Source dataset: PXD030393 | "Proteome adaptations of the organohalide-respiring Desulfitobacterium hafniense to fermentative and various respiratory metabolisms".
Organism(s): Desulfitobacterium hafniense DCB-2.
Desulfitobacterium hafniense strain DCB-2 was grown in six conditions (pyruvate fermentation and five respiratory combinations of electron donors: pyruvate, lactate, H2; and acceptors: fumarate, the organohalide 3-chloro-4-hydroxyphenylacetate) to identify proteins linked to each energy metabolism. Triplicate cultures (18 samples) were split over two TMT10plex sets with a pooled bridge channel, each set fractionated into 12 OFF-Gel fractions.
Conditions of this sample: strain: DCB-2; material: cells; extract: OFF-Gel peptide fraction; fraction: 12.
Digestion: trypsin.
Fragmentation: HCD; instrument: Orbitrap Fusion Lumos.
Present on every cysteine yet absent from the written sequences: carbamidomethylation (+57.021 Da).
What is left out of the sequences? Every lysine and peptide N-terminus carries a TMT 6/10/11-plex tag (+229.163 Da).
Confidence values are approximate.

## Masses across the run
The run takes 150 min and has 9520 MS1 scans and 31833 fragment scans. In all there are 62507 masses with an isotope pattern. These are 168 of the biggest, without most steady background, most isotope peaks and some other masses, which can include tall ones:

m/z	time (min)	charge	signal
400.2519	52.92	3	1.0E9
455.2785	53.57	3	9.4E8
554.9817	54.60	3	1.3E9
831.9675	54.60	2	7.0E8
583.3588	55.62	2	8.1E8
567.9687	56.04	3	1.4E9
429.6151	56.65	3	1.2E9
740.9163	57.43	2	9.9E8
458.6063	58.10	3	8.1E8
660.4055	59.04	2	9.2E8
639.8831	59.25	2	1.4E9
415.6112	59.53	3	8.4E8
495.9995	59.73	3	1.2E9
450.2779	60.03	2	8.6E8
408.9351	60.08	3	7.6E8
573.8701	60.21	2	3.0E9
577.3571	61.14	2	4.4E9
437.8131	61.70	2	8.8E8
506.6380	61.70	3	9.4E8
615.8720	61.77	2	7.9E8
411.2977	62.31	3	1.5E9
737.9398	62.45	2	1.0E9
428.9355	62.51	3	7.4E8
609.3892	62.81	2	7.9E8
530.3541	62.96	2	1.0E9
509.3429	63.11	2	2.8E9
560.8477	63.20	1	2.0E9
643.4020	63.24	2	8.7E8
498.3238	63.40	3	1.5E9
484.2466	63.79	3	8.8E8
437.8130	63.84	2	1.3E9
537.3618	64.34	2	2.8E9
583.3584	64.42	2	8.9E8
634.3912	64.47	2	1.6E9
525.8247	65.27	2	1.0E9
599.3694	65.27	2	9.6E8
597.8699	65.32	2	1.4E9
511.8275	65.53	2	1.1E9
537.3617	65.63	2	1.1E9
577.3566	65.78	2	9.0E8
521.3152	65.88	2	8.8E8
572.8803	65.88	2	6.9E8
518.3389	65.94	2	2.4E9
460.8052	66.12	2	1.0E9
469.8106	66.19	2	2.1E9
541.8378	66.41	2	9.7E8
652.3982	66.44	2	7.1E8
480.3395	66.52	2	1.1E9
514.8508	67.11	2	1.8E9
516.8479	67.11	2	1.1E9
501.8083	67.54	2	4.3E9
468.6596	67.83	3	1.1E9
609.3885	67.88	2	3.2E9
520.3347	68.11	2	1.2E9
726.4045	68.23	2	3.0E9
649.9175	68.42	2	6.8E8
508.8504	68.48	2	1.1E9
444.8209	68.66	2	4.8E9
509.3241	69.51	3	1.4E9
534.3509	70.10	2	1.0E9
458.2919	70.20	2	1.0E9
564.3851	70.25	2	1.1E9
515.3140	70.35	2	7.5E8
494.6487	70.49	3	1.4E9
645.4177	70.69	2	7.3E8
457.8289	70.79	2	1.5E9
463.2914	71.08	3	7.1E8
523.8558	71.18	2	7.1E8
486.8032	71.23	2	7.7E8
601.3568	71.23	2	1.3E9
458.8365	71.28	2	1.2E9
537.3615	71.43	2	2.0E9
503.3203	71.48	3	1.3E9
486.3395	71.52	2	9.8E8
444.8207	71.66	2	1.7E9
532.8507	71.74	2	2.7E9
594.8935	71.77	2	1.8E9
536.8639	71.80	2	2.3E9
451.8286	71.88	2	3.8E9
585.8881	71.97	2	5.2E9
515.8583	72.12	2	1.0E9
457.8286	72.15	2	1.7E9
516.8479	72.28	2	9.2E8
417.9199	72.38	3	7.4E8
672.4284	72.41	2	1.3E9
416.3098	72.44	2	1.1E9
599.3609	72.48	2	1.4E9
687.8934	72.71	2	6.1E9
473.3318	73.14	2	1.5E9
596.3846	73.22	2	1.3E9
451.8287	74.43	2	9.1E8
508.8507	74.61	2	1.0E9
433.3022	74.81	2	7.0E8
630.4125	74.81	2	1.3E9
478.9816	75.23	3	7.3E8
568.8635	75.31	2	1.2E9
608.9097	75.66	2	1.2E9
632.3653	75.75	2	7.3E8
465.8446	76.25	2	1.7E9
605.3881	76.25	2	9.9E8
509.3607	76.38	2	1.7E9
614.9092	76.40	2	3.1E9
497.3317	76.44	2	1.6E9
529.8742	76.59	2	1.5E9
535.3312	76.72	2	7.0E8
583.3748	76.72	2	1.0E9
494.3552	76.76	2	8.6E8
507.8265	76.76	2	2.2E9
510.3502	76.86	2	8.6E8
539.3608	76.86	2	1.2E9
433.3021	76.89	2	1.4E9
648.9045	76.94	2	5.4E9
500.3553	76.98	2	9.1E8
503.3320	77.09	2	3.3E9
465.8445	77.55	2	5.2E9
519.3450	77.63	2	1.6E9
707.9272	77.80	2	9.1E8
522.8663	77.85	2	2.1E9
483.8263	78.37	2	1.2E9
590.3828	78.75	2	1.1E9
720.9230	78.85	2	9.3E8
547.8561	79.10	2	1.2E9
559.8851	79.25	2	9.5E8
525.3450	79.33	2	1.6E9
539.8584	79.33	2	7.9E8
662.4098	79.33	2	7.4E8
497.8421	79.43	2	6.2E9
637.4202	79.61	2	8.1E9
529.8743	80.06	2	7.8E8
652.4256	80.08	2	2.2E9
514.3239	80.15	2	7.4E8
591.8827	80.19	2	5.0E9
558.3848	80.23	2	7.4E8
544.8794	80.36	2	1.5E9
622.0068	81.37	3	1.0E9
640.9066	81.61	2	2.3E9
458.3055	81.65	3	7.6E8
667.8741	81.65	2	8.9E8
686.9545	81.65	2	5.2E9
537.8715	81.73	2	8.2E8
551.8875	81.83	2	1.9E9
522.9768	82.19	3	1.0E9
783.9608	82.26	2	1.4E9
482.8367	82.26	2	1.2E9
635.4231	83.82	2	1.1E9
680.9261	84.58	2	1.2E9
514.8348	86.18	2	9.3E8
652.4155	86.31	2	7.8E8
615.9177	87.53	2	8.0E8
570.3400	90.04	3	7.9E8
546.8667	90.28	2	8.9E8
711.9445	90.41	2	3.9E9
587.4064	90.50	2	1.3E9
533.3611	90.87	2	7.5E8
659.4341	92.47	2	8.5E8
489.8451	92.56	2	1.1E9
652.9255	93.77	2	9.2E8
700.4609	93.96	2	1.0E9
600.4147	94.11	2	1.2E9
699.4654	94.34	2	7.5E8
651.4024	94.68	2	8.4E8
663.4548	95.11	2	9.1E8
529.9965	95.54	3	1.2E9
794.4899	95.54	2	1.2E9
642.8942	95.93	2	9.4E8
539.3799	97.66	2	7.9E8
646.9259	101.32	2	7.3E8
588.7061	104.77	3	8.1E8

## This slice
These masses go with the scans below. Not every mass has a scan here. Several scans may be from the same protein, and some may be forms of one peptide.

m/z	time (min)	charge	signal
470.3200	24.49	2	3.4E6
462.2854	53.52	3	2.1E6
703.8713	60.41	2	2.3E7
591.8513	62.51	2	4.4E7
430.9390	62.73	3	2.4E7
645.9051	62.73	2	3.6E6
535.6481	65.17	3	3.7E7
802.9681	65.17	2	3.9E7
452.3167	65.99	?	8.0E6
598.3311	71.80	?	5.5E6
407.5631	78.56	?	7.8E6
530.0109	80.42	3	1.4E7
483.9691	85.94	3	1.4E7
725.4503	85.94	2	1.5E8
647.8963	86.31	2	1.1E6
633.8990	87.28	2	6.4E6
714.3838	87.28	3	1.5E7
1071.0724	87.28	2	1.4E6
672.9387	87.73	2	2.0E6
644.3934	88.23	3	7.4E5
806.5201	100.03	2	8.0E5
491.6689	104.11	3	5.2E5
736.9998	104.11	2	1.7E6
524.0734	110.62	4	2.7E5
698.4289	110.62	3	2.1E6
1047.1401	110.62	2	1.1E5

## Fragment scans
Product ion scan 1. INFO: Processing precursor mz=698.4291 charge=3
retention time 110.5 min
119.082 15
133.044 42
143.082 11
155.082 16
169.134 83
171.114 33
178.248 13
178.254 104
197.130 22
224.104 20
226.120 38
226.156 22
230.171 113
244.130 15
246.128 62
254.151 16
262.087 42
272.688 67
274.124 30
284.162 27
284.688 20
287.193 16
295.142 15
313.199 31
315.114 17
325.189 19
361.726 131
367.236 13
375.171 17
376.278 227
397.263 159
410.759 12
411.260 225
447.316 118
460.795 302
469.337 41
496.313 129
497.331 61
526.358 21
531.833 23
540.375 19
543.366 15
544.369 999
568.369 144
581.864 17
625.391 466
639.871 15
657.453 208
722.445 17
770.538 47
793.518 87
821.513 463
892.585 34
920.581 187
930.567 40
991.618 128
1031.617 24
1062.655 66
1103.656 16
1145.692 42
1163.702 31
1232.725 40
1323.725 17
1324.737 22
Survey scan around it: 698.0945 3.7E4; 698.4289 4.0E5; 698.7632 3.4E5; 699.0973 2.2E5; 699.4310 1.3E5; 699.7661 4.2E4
Proposed peptides:
1) GPLAGPVVAATCILPAK [secure, 99%]
Protein: Ribonuclease HII (rnhB, B8FRK8)
Labelled peaks:
  376.278 y1
  447.316 y2
  544.369 y3
  272.688 y3²⁺
  657.453 y4
  770.538 y5
  930.567 y6
  1031.617 y7
  287.193 b1
  497.331 b3
  568.369 b4
  625.391 b5
  722.445 b6
  821.513 b7
  920.581 b8
  991.618 b9
  1062.655 b10
  1163.702 b11
  1323.725 b12
  526.358 y3-H2O
  1145.692 b11-H2O
  469.337 a3
  540.375 a4
  793.518 a7
  892.585 a8
  143.082 int(AA)
  155.082 int(GP)
  169.134 int(PV-CO)
  171.114 int(VA)
  197.130 int(PV)
  226.120 int(AGP)
  244.130 int(AAT)
  246.128 int(CI-CO)
  254.151 int(GPV)
  262.087 int(TC)
  274.124 int(CI)
  325.189 int(AGPV)
  367.236 int(PVVA)
  375.171 int(TCI)
  133.044 immonium C(cam)
  230.171 whole tag
  1324.737 b12 13C

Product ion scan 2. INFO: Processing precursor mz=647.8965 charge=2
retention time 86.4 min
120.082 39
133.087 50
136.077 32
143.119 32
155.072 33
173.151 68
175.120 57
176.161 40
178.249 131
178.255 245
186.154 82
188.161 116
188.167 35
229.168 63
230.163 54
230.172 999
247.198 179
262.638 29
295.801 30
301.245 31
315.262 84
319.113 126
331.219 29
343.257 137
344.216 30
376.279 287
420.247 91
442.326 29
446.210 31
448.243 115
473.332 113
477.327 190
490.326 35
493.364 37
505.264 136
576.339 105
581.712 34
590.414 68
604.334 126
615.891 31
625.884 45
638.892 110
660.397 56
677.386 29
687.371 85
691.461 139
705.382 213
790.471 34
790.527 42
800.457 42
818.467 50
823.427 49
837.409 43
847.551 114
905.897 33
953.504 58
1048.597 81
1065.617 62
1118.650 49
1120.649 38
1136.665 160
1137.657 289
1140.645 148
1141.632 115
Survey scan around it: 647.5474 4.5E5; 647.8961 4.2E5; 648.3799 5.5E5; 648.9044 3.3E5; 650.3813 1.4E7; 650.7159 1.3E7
Proposed peptides:
1) W[+31.9898]GVTITK [probable, 90%]
Protein: ABC transporter related (Dhaf_1560, B8FP85)
Labelled peaks:
  376.279 y1
  477.327 y2
  590.414 y3
  691.461 y4
  790.527 y5
  847.551 y6
  448.243 b1
  505.264 b2
  604.334 b3
  705.382 b4
  818.467 b5
  687.371 b4-H2O
  800.457 b5-H2O
  420.247 a1
  576.339 a3
  677.386 a4
  790.471 a5
  638.892 prec-H2O²⁺
  230.172 whole tag

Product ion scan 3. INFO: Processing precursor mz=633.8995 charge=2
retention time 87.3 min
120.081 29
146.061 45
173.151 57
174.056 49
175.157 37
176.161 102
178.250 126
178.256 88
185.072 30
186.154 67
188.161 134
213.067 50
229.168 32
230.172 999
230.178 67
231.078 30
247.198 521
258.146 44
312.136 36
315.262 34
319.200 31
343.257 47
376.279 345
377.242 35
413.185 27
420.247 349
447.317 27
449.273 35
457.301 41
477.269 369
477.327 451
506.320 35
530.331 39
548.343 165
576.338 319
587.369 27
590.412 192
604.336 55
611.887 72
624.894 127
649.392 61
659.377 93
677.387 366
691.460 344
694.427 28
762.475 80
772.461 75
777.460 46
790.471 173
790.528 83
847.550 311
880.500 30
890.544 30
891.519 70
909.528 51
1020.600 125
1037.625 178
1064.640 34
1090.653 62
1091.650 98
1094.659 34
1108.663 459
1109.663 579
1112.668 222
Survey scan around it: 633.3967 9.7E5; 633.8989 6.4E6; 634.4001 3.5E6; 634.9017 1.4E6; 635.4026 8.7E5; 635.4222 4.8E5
Relative to scan 2, the neutral mass is about 27.99 Da lighter. Shared peaks include scan 2's y1, y2, y3, y4, y5 and y6. Moved by the same mass: that scan's b1 to 420.247, b2 to 477.269, b3 to 576.338, b4 to 677.387, b5 to 790.471.
Proposed peptides:
1) W[+3.9949]GVTITK [probable, 90%]
Protein: ABC transporter related (Dhaf_1560, B8FP85)
Labelled peaks:
  376.279 y1
  477.327 y2
  590.412 y3
  691.460 y4
  790.528 y5
  847.550 y6
  420.247 b1
  477.269 b2
  576.338 b3
  677.387 b4
  790.471 b5
  891.519 b6
  659.377 b4-H2O
  772.461 b5-H2O
  449.273 a2
  548.343 a3
  649.392 a4
  762.475 a5
  624.894 prec-H2O²⁺
  258.146 int(GVT)
  230.172 whole tag

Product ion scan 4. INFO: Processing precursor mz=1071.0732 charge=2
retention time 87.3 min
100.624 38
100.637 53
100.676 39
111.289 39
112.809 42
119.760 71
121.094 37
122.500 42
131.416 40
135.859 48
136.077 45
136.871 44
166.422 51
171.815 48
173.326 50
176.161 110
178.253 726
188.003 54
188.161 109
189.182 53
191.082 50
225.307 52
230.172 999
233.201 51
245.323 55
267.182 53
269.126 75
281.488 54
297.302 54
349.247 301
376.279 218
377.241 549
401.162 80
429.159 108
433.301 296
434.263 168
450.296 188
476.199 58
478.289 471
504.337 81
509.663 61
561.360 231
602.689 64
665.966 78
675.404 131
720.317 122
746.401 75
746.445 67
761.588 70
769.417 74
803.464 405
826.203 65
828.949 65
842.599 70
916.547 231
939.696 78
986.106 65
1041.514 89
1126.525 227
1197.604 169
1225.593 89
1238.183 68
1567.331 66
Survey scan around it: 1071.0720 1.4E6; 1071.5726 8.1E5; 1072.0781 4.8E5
Proposed peptides:
1) FTPGNCYGVIGANGAGK [secure, 99%]
Protein: ABC transporter related (Dhaf_1560, B8FP85)
Labelled peaks:
  376.279 y1
  433.301 y2
  504.337 y3
  561.360 y4
  675.404 y5
  746.445 y6
  803.464 y7
  916.547 y8
  377.241 b1
  478.289 b2
  1126.525 b8
  1225.593 b9
  349.247 a1
  450.296 a2
  1197.604 a9
  269.126 int(PGN)
  429.159 int(PGNC)
  136.077 immonium Y
  230.172 whole tag

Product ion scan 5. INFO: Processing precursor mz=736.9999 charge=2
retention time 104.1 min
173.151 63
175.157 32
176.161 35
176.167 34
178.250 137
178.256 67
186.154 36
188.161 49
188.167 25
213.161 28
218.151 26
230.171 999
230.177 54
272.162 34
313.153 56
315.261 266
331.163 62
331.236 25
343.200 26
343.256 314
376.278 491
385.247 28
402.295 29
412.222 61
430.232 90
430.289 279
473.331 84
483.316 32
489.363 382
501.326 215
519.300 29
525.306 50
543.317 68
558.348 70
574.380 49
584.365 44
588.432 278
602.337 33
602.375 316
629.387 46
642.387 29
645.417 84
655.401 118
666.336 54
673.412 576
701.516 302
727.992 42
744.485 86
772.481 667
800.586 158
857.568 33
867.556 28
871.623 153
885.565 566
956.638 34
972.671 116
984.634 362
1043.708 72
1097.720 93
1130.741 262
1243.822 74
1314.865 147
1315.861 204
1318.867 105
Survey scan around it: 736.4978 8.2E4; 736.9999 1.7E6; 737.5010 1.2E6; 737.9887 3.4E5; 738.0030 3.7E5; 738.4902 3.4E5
Proposed peptides:
1) ISATAVLVIK [secure, 99%]
Protein: Sporulation protein YtfJ (Dhaf_0908, B8FY84)
Labelled peaks:
  376.278 y1
  489.363 y2
  588.432 y3
  701.516 y4
  800.586 y5
  871.623 y6
  972.671 y7
  1043.708 y8
  1130.741 y9
  343.256 b1
  430.289 b2
  501.326 b3
  602.375 b4
  673.412 b5
  772.481 b6
  885.565 b7
  984.634 b8
  1097.720 b9
  483.316 b3-H2O
  584.365 b4-H2O
  655.401 b5-H2O
  867.556 b7-H2O
  315.261 a1
  402.295 a2
  473.331 a3
  574.380 a4
  645.417 a5
  744.485 a6
  857.568 a7
  956.638 a8
  727.992 prec-H2O²⁺
  213.161 int(VL)
  272.162 int(TAV)
  331.163 int(SATA)
  343.200 int(ATAV)
  385.247 int(TAVL)
  230.171 whole tag

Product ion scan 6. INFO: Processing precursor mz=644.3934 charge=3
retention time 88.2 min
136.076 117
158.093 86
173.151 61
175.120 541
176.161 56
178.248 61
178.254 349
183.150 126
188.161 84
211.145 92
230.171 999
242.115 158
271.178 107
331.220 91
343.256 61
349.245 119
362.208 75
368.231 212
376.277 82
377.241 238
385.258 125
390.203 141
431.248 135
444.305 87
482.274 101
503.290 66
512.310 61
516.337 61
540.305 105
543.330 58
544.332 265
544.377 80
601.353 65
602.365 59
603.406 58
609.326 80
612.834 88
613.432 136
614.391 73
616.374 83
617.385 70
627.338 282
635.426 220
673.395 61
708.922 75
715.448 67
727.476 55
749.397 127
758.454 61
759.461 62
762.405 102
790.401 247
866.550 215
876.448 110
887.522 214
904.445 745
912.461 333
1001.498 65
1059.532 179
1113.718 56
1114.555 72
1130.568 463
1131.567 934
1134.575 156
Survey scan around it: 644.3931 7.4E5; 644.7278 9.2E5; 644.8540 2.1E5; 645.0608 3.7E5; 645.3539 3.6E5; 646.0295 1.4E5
Proposed peptides:
1) CILGIKGESVAIGR [probable, 90%]
Protein: Glutamate synthase (NADPH), homotetrameric (Dhaf_3501, B8FQ58)
Labelled peaks:
  175.120 y1
  602.365 y6
  390.203 b1
  503.290 b2
  616.374 b3
  673.395 b4
  708.922 b9²⁺
  758.454 b10²⁺
  158.093 y1-NH3
  362.208 a1
  230.171 whole tag

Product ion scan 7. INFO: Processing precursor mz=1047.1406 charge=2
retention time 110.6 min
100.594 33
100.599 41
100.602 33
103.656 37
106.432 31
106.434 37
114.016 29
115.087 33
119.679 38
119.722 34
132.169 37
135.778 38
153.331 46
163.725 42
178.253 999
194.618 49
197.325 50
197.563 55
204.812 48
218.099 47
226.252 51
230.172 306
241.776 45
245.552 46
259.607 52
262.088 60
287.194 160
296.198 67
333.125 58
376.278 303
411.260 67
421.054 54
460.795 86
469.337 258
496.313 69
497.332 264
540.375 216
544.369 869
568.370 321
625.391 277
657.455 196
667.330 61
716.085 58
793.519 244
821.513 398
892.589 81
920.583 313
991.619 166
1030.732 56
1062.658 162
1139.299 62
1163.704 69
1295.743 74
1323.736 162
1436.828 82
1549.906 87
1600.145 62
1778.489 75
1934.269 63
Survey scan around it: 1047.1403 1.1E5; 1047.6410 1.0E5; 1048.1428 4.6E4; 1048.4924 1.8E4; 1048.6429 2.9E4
Same neutral mass as scan 1, in a different charge state and at about the same time. Shared peaks include scan 1's b8, b9, b10, b11, b12, y1, y3 and y4.
Proposed peptides:
1) GPLAGPVVAATCILPAK [secure, 99%]
Protein: Ribonuclease HII (rnhB, B8FRK8)
Labelled peaks:
  376.278 y1
  544.369 y3
  657.455 y4
  287.194 b1
  497.332 b3
  568.370 b4
  625.391 b5
  821.513 b7
  920.583 b8
  991.619 b9
  1062.658 b10
  1163.704 b11
  1323.736 b12
  1436.828 b13
  1549.906 b14
  469.337 a3
  540.375 a4
  793.519 a7
  892.589 a8
  1295.743 a12
  262.088 int(TC)
  296.198 int(PVV)
  333.125 int(ATC)
  230.172 whole tag

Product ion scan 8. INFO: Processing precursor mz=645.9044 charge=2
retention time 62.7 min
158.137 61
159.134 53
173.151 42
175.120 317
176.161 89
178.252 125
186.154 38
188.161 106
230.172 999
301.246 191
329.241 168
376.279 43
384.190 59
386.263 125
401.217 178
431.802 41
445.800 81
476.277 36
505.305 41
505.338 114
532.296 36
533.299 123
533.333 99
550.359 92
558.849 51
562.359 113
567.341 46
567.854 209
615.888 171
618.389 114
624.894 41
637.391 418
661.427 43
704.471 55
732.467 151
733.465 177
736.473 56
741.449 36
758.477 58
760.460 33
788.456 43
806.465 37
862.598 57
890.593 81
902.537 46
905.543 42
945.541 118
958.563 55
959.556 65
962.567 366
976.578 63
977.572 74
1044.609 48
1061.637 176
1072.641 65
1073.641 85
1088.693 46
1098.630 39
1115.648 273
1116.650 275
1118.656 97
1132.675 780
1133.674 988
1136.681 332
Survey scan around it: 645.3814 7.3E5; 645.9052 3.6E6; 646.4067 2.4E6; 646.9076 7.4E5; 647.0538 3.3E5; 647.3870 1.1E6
Proposed peptides:
1) VGFKPER [probable, 95%]
Protein: ABC transporter related (Dhaf_1560, B8FP85)
Labelled peaks:
  175.120 y1
  401.217 y3
  758.477 y4
  905.543 y5
  962.567 y6
  329.241 b1
  386.263 b2
  533.333 b3
  890.593 b4
  445.800 b4²⁺
  558.849 b6²⁺
  384.190 y3-NH3
  741.449 y4-NH3
  945.541 y6-NH3
  301.246 a1
  505.338 a3
  862.598 a4
  637.391 prec-NH3²⁺
  562.359 int(GFK)
  230.172 whole tag

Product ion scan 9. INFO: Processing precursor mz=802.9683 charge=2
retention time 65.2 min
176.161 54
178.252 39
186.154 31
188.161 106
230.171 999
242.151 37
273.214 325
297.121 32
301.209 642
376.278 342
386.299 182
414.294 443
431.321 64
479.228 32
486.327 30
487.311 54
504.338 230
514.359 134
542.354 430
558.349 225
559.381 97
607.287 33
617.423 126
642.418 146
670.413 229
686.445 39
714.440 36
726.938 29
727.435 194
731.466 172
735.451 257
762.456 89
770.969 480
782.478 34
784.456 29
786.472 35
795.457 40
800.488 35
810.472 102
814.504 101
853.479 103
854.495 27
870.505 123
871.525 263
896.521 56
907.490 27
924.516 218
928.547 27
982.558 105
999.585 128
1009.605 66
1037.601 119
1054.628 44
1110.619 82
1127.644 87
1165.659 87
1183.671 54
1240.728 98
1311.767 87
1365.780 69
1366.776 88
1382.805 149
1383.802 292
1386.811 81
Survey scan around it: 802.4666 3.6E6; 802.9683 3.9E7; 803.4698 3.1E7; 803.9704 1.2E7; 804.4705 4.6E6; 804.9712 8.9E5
Proposed peptides:
1) ALQQGM[+15.9949]NLQK [secure, 99%]
Protein: Tryptophan synthase alpha chain (trpA, B8FVH7)
Labelled peaks:
  376.278 y1
  504.338 y2
  617.423 y3
  731.466 y4
  301.209 b1
  414.294 b2
  542.354 b3
  670.413 b4
  727.435 b5
  486.327 y2-H2O
  487.311 y2-NH3
  714.440 y4-NH3
  814.504 y5-CH4SO
  871.525 y6-CH4SO
  999.585 y7-CH4SO
  1127.644 y8-CH4SO
  1240.728 y9-CH4SO
  810.472 b6-CH4SO
  924.516 b7-CH4SO
  1037.601 b8-CH4SO
  1165.659 b9-CH4SO
  273.214 a1
  386.299 a2
  514.359 a3
  642.418 a4
  770.969 prec-CH4SO²⁺
  230.171 whole tag

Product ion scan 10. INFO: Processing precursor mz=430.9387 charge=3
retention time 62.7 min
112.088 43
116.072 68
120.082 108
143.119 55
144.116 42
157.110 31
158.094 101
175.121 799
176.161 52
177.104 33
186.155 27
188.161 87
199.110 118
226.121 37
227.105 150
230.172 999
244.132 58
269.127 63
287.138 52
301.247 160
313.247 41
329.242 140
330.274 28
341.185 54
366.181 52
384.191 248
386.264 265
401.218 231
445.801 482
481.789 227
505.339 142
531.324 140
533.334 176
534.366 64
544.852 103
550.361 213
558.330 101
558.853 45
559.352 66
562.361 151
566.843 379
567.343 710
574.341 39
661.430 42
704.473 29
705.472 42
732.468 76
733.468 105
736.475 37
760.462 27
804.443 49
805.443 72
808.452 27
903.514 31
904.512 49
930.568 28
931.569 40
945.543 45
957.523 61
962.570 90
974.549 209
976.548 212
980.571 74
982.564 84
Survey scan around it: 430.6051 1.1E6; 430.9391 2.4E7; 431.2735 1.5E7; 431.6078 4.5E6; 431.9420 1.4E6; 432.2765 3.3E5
The same neutral mass as scan 8, in a different charge state and at about the same time. Recurring here: scan 8's b1, b2, b3, b4²⁺, b6²⁺, y1, y3 and y6.
Proposed peptides:
1) VGFKPER [probable, 95%]
Protein: ABC transporter related (Dhaf_1560, B8FP85)
Labelled peaks:
  175.121 y1
  401.218 y3
  962.570 y6
  481.789 y6²⁺
  329.242 b1
  386.264 b2
  533.334 b3
  445.801 b4²⁺
  558.853 b6²⁺
  157.110 y1-H2O
  158.094 y1-NH3
  287.138 y2-NH3
  384.191 y3-NH3
  945.543 y6-NH3
  301.247 a1
  505.339 a3
  562.361 int(GFK)
  112.088 immonium R-NH3
  120.082 immonium F
  230.172 whole tag

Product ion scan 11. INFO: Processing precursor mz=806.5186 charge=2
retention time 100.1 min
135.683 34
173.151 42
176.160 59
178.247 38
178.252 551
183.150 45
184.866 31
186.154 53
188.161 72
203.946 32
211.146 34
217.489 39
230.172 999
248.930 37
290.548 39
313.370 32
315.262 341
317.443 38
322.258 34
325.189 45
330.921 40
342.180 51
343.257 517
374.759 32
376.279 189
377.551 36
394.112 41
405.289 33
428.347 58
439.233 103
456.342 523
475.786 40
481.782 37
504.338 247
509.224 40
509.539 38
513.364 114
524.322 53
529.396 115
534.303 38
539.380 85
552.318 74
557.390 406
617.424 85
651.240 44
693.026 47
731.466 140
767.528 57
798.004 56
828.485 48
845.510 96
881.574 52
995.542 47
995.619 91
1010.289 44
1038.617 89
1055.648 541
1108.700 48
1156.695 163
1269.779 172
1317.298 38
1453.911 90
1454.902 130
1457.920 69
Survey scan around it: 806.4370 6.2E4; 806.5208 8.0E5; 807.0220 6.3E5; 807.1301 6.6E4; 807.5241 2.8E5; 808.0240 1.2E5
Proposed peptides:
1) ILTPLNNLQK [secure, 99%]
Protein: histidine kinase (Dhaf_2920, B8FYM0)
Labelled peaks:
  376.279 y1
  504.338 y2
  617.424 y3
  731.466 y4
  845.510 y5
  1055.648 y7
  1156.695 y8
  1269.779 y9
  343.257 b1
  456.342 b2
  557.390 b3
  767.528 b5
  881.574 b6
  995.619 b7
  1108.700 b8
  828.485 y5-NH3
  1038.617 y7-NH3
  539.380 b3-H2O
  315.262 a1
  428.347 a2
  529.396 a3
  798.004 prec-NH3²⁺
  183.150 int(PL-CO)
  211.146 int(PL)
  325.189 int(PLN)
  342.180 int(LNN)
  439.233 int(PLNN)
  552.318 int(PLNNL)
  230.172 whole tag

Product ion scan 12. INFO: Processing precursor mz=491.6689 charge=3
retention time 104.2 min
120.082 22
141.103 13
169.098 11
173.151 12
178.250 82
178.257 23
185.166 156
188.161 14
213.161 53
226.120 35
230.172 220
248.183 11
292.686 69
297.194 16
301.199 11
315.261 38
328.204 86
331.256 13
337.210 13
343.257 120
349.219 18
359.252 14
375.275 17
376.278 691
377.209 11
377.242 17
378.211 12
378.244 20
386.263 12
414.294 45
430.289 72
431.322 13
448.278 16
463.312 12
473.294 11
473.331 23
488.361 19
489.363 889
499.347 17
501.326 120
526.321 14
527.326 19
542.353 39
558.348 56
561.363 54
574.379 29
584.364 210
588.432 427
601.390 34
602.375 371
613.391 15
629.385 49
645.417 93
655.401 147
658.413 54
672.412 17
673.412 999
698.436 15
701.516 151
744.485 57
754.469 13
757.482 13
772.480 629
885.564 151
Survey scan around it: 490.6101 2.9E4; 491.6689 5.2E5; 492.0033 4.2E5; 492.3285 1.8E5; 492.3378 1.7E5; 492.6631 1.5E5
Same neutral mass as scan 5, in a different charge state and at about the same time. The peaks in common include that scan's b4, b5, b6, b7, y1, y2, y3 and y4.
Proposed peptides:
1) ISATAVLVIK [secure, 99%]
Protein: Sporulation protein YtfJ (Dhaf_0908, B8FY84)
Labelled peaks:
  376.278 y1
  489.363 y2
  588.432 y3
  701.516 y4
  343.257 b1
  430.289 b2
  501.326 b3
  602.375 b4
  673.412 b5
  772.480 b6
  885.564 b7
  359.252 y1-NH3
  584.364 b4-H2O
  655.401 b5-H2O
  754.469 b6-H2O
  315.261 a1
  473.331 a3
  574.379 a4
  645.417 a5
  744.485 a6
  185.166 int(VL-CO)
  213.161 int(VL)
  230.172 whole tag

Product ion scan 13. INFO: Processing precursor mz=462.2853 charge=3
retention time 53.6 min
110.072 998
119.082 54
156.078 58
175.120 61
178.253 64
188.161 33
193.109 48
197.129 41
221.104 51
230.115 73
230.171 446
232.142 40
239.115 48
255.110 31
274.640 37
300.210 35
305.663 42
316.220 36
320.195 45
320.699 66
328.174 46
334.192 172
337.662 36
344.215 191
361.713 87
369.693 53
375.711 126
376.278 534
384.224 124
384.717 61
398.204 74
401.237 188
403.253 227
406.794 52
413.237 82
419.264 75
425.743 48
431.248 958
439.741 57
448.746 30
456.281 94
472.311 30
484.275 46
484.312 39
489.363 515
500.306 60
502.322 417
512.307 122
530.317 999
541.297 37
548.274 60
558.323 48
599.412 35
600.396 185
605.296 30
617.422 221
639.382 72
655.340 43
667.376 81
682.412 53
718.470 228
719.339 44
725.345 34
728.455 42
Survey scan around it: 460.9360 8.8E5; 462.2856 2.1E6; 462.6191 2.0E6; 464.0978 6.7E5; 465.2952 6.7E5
Proposed peptides:
1) NSVHTQLK [secure, 99%]
Protein: histidine kinase (Dhaf_2920, B8FYM0)
Labelled peaks:
  376.278 y1
  489.363 y2
  617.422 y3
  718.470 y4
  344.215 b1
  431.248 b2
  530.317 b3
  667.376 b4
  334.192 b4²⁺
  384.717 b5²⁺
  448.746 b6²⁺
  599.412 y3-H2O
  600.396 y3-NH3
  419.264 y5-H2O²⁺
  413.237 b2-H2O
  512.307 b3-H2O
  375.711 b5-H2O²⁺
  439.741 b6-H2O²⁺
  316.220 a1
  403.253 a2
  502.322 a3
  639.382 a4
  456.281 prec-H2O³⁺
  221.104 int(HT-H2O)
  230.115 int(TQ)
  239.115 int(HT)
  110.072 immonium H
  230.171 whole tag

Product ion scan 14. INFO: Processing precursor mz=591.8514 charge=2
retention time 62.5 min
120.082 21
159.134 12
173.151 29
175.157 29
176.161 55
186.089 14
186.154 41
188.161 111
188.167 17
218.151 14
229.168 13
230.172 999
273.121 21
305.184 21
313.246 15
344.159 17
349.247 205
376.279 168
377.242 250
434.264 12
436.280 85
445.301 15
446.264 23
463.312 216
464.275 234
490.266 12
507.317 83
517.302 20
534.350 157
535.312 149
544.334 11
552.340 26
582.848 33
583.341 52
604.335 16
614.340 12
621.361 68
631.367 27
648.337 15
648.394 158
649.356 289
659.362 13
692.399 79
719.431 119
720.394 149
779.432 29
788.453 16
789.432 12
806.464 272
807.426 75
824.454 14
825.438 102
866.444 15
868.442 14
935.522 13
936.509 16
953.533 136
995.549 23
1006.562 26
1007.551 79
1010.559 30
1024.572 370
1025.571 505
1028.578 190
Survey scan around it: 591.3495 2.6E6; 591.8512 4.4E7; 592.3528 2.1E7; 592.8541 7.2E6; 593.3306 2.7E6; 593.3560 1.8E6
Proposed peptides:
1) FSANASK [secure, 99%]
Protein: ABC transporter related (Dhaf_1560, B8FP85)
Labelled peaks:
  376.279 y1
  463.312 y2
  534.350 y3
  648.394 y4
  719.431 y5
  806.464 y6
  377.242 b1
  464.275 b2
  535.312 b3
  649.356 b4
  720.394 b5
  807.426 b6
  445.301 y2-H2O
  631.367 y4-NH3
  788.453 y6-H2O
  789.432 y6-NH3
  446.264 b2-H2O
  517.302 b3-H2O
  349.247 a1
  436.280 a2
  507.317 a3
  621.361 a4
  692.399 a5
  779.432 a6
  582.848 prec-H2O²⁺
  583.341 prec-NH3²⁺
  186.089 int(AN)
  273.121 int(SAN)
  344.159 int(SANA)
  120.082 immonium F
  230.172 whole tag

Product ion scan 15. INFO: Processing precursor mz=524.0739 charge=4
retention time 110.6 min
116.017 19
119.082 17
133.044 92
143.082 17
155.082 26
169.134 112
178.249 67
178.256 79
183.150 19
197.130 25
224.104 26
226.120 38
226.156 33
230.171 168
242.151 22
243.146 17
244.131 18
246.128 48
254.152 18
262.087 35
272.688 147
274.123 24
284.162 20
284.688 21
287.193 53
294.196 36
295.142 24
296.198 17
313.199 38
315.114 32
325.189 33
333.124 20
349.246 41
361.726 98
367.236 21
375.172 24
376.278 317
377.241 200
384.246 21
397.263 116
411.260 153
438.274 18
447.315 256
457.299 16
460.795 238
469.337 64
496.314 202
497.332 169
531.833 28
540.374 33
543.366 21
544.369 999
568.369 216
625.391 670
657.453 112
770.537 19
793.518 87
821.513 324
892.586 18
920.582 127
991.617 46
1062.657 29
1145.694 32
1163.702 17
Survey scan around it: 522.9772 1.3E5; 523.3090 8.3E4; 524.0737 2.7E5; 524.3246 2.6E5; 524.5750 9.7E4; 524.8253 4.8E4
Same neutral mass as scan 7, in a different charge state and at about the same time. Recurring here: scan 7's b7, b8, b9, b10, b11, y1, y3 and y4.
Proposed peptides:
1) GPLAGPVVAATCILPAK [secure, 99%]
Protein: Ribonuclease HII (rnhB, B8FRK8)
Labelled peaks:
  376.278 y1
  447.315 y2
  544.369 y3
  272.688 y3²⁺
  657.453 y4
  770.537 y5
  287.193 b1
  384.246 b2
  497.332 b3
  568.369 b4
  625.391 b5
  821.513 b7
  920.582 b8
  991.617 b9
  1062.657 b10
  1163.702 b11
  1145.694 b11-H2O
  469.337 a3
  540.374 a4
  793.518 a7
  892.586 a8
  143.082 int(AA)
  155.082 int(GP)
  169.134 int(PV-CO)
  197.130 int(PV)
  226.120 int(AGP)
  242.151 int(LAG)
  244.131 int(AAT)
  246.128 int(CI-CO)
  254.152 int(GPV)
  262.087 int(TC)
  274.123 int(CI)
  296.198 int(PVV)
  315.114 int(ATC-H2O)
  325.189 int(AGPV)
  333.124 int(ATC)
  367.236 int(PVVA)
  375.172 int(TCI)
  438.274 int(PVVAA)
  133.044 immonium C(cam)
  230.171 whole tag

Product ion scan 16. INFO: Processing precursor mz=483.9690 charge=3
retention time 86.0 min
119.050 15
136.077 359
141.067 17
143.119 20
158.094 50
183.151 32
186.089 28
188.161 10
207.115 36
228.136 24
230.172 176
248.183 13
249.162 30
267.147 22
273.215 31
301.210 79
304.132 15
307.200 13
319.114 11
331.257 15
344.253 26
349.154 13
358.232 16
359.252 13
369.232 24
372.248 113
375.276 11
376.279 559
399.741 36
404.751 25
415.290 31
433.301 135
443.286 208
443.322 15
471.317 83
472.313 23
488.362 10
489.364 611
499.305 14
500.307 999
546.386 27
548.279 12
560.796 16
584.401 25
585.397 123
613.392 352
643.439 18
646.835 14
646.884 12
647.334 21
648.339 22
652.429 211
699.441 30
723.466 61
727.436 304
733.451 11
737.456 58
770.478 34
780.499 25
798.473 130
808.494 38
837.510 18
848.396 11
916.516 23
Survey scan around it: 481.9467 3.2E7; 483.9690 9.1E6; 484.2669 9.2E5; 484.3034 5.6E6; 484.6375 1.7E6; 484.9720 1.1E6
Proposed peptides:
1) AAAGINAYLK [secure, 99%]
Protein: Glutamate synthase (NADPH), homotetrameric (Dhaf_3501, B8FQ58)
Labelled peaks:
  376.279 y1
  489.364 y2
  652.429 y3
  723.466 y4
  837.510 y5
  301.210 b1
  372.248 b2
  443.286 b3
  500.307 b4
  613.392 b5
  727.436 b6
  798.473 b7
  359.252 y1-NH3
  273.215 a1
  344.253 a2
  415.290 a3
  472.313 a4
  585.397 a5
  699.441 a6
  770.478 a7
  158.094 int(NA-CO)
  186.089 int(NA)
  228.136 int(IN)
  349.154 int(NAY)
  136.077 immonium Y
  230.172 whole tag

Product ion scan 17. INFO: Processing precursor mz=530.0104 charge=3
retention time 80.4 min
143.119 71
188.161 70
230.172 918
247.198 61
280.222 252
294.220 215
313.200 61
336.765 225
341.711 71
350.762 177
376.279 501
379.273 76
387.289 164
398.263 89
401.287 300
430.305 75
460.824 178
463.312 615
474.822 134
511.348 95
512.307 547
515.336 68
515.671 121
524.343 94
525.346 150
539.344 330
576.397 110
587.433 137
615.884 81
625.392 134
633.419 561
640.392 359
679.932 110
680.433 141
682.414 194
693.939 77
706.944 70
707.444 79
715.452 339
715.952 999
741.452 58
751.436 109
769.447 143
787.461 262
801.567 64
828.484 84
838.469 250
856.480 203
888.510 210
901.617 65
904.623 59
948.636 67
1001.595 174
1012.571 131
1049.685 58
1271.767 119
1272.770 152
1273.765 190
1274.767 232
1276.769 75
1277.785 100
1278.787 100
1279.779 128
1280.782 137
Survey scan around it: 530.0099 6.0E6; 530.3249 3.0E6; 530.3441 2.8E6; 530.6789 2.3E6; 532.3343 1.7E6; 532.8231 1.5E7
Proposed peptides:
1) KLTFTYK [secure, 99%]
Protein: Thioesterase superfamily protein (Dhaf_2748, B8FWG2)
Labelled peaks:
  376.279 y1
  539.344 y2
  640.392 y3
  787.461 y4
  888.510 y5
  1001.595 y6
  587.433 b1
  294.220 b1²⁺
  350.762 b2²⁺
  801.567 b3
  401.287 b3²⁺
  948.636 b4
  474.822 b4²⁺
  1049.685 b5
  525.346 b5²⁺
  769.447 y4-H2O
  230.172 whole tag

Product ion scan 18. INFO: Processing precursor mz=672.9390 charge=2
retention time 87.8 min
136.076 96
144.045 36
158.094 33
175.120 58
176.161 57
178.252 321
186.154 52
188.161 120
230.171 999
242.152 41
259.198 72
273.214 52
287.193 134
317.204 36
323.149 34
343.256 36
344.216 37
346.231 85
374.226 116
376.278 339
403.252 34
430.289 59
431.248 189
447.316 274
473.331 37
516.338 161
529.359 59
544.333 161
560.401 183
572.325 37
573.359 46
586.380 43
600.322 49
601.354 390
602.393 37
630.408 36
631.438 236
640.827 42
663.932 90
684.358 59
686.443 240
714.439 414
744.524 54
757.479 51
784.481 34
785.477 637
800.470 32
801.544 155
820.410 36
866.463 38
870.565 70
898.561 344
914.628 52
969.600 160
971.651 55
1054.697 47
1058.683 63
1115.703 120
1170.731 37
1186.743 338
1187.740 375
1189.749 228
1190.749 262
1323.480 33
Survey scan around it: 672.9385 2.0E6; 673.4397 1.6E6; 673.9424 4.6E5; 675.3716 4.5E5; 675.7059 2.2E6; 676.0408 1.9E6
Proposed peptides:
1) GSGLGLAIAK [probable, 85%]
2) GSGLGLALAK [outside chance, 10%]
The I/L forms fit the peaks equally well.
Protein: histidine kinase (Dhaf_2920, B8FYM0)
Labelled peaks, assuming the first:
  376.278 y1
  447.316 y2
  560.401 y3
  631.438 y4
  744.524 y5
  801.544 y6
  914.628 y7
  971.651 y8
  1058.683 y9
  287.193 b1
  374.226 b2
  431.248 b3
  544.333 b4
  601.354 b5
  714.439 b6
  785.477 b7
  898.561 b8
  969.600 b9
  430.289 y2-NH3
  259.198 a1
  346.231 a2
  403.252 a3
  516.338 a4
  573.359 a5
  686.443 a6
  757.479 a7
  870.565 a8
  663.932 prec-H2O²⁺
  242.152 int(GLA)
  230.171 whole tag

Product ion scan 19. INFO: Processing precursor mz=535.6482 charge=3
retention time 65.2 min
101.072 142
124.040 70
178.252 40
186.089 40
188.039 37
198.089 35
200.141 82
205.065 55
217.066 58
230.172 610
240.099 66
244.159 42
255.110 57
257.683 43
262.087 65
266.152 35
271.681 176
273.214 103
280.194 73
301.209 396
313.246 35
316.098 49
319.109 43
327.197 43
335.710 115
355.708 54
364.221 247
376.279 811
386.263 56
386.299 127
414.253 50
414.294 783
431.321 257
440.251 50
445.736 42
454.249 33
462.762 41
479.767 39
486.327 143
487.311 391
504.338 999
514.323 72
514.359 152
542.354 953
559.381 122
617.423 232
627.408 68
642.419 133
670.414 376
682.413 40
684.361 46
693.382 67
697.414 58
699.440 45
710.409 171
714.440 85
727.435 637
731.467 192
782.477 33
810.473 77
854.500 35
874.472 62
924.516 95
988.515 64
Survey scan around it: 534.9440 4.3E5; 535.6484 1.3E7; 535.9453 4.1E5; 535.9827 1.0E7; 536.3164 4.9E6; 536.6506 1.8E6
Same neutral mass as scan 9, in a different charge state and at about the same time. The peaks in common include that scan's b2, b3, b4, b5, y1, y2, y3 and y4.
Proposed peptides:
1) ALQQGM[+15.9949]NLQK [secure, 99%]
Protein: Tryptophan synthase alpha chain (trpA, B8FVH7)
Labelled peaks:
  376.279 y1
  504.338 y2
  617.423 y3
  731.467 y4
  301.209 b1
  414.294 b2
  542.354 b3
  670.414 b4
  727.435 b5
  874.472 b6
  988.515 b7
  486.327 y2-H2O
  487.311 y2-NH3
  244.159 y2-NH3²⁺
  714.440 y4-NH3
  710.409 b5-NH3
  810.473 b6-CH4SO
  924.516 b7-CH4SO
  273.214 a1
  386.299 a2
  514.359 a3
  642.419 a4
  699.440 a5
  186.089 int(QG)
  205.065 int(GM[+15.9949])
  262.087 int(M[+15.9949]N)
  319.109 int(GM[+15.9949]N)
  101.072 immonium Q
  230.172 whole tag

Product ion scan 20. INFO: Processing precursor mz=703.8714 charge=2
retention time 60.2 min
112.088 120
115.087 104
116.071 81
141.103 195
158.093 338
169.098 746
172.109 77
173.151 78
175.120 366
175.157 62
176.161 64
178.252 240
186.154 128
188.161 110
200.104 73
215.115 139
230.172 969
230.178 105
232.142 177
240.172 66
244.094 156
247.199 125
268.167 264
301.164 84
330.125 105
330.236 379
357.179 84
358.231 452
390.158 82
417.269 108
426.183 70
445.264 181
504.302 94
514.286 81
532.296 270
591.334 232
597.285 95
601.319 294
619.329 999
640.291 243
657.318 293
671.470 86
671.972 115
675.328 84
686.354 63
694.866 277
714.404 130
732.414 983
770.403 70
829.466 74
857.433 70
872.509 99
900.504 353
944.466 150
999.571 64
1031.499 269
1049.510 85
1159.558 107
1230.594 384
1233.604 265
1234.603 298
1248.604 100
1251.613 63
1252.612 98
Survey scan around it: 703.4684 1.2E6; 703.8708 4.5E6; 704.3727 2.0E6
Proposed peptides: unknown

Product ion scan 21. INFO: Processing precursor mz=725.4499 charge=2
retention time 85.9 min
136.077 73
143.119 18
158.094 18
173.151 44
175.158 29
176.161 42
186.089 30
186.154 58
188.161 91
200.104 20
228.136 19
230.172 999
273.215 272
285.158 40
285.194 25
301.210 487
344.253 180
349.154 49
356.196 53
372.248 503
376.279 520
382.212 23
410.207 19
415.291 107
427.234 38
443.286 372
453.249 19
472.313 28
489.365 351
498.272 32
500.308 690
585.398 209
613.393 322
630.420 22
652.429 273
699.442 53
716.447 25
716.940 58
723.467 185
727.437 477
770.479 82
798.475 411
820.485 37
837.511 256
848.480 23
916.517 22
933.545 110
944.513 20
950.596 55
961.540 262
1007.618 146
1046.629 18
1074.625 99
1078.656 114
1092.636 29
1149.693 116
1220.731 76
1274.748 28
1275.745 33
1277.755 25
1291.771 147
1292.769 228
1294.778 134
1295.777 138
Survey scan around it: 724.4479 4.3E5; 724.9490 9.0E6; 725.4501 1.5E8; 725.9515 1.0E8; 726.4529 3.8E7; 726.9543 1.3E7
The same neutral mass as scan 16, at another charge and at about the same time. Recurring here: scan 16's b5, b6, b7, y1, y2, y3, y4 and y5.
Proposed peptides:
1) AAAGINAYLK [secure, 99%]
Protein: Glutamate synthase (NADPH), homotetrameric (Dhaf_3501, B8FQ58)
Labelled peaks:
  376.279 y1
  489.365 y2
  652.429 y3
  723.467 y4
  837.511 y5
  950.596 y6
  1007.618 y7
  1078.656 y8
  1149.693 y9
  301.210 b1
  372.248 b2
  443.286 b3
  500.308 b4
  613.393 b5
  727.437 b6
  798.475 b7
  961.540 b8
  1074.625 b9
  820.485 y5-NH3
  944.513 b8-NH3
  273.215 a1
  344.253 a2
  415.291 a3
  472.313 a4
  585.398 a5
  699.442 a6
  770.479 a7
  933.545 a8
  1046.629 a9
  716.447 prec-H2O²⁺
  716.940 prec-NH3²⁺
  158.094 int(NA-CO)
  186.089 int(NA)
  200.104 int(AAG)
  228.136 int(IN)
  285.158 int(GIN)
  349.154 int(NAY)
  356.196 int(AGIN)
  136.077 immonium Y
  230.172 whole tag

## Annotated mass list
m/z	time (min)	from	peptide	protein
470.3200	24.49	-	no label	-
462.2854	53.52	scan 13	NSVHTQLK	histidine kinase (B8FYM0)
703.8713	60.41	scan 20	no label	-
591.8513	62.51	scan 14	FSANASK	ABC transporter related (B8FP85)
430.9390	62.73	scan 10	VGFKPER	ABC transporter related (B8FP85)
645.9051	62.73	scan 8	VGFKPER	ABC transporter related (B8FP85)
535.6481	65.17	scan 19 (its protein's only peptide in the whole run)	ALQQGM[+15.9949]NLQK	trpA (rests on one peptide)
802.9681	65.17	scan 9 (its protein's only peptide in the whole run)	ALQQGM[+15.9949]NLQK	trpA (rests on one peptide)
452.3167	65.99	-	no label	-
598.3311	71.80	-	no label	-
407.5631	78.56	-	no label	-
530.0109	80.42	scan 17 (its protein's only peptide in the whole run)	KLTFTYK	Thioesterase superfamily protein (B8FWG2) (rests on one peptide)
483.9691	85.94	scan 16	AAAGINAYLK	Glutamate synthase (NADPH), homotetrameric (B8FQ58)
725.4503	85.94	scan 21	AAAGINAYLK	Glutamate synthase (NADPH), homotetrameric (B8FQ58)
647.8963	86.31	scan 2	W[+31.9898]GVTITK	ABC transporter related (B8FP85)
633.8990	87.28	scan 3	W[+3.9949]GVTITK	ABC transporter related (B8FP85)
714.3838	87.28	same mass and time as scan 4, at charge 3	FTPGNCYGVIGANGAGK	ABC transporter related (B8FP85)
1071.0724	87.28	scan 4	FTPGNCYGVIGANGAGK	ABC transporter related (B8FP85)
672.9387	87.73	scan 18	GSGLGLAIAK	histidine kinase (B8FYM0)
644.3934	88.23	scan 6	CILGIKGESVAIGR	Glutamate synthase (NADPH), homotetrameric (B8FQ58)
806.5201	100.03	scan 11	ILTPLNNLQK	histidine kinase (B8FYM0)
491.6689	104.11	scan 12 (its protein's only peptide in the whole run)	ISATAVLVIK	Sporulation protein YtfJ (B8FY84) (rests on one peptide)
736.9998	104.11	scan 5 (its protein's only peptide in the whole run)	ISATAVLVIK	Sporulation protein YtfJ (B8FY84) (rests on one peptide)
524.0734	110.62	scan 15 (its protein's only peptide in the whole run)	GPLAGPVVAATCILPAK	rnhB (rests on one peptide)
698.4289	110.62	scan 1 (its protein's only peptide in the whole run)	GPLAGPVVAATCILPAK	rnhB (rests on one peptide)
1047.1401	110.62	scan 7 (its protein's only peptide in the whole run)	GPLAGPVVAATCILPAK	rnhB (rests on one peptide)

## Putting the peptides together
- Scans 2, 3, 4, 8, 10 and 14: 4 peptides of ABC transporter related (Dhaf_1560, B8FP85). These scans cover residues 48-64, 296-302, 331-337 and 402-408 of its 554 residues.
- Scans 6, 16 and 21: 2 peptides of Glutamate synthase (NADPH), homotetrameric (Dhaf_3501, B8FQ58). These scans cover residues 102-115 and 451-460 of its 463 residues.
- Scans 11, 13 and 18: 3 peptides of histidine kinase (Dhaf_2920, B8FYM0). These scans cover residues 196-205, 243-250 and 441-450 of its 479 residues.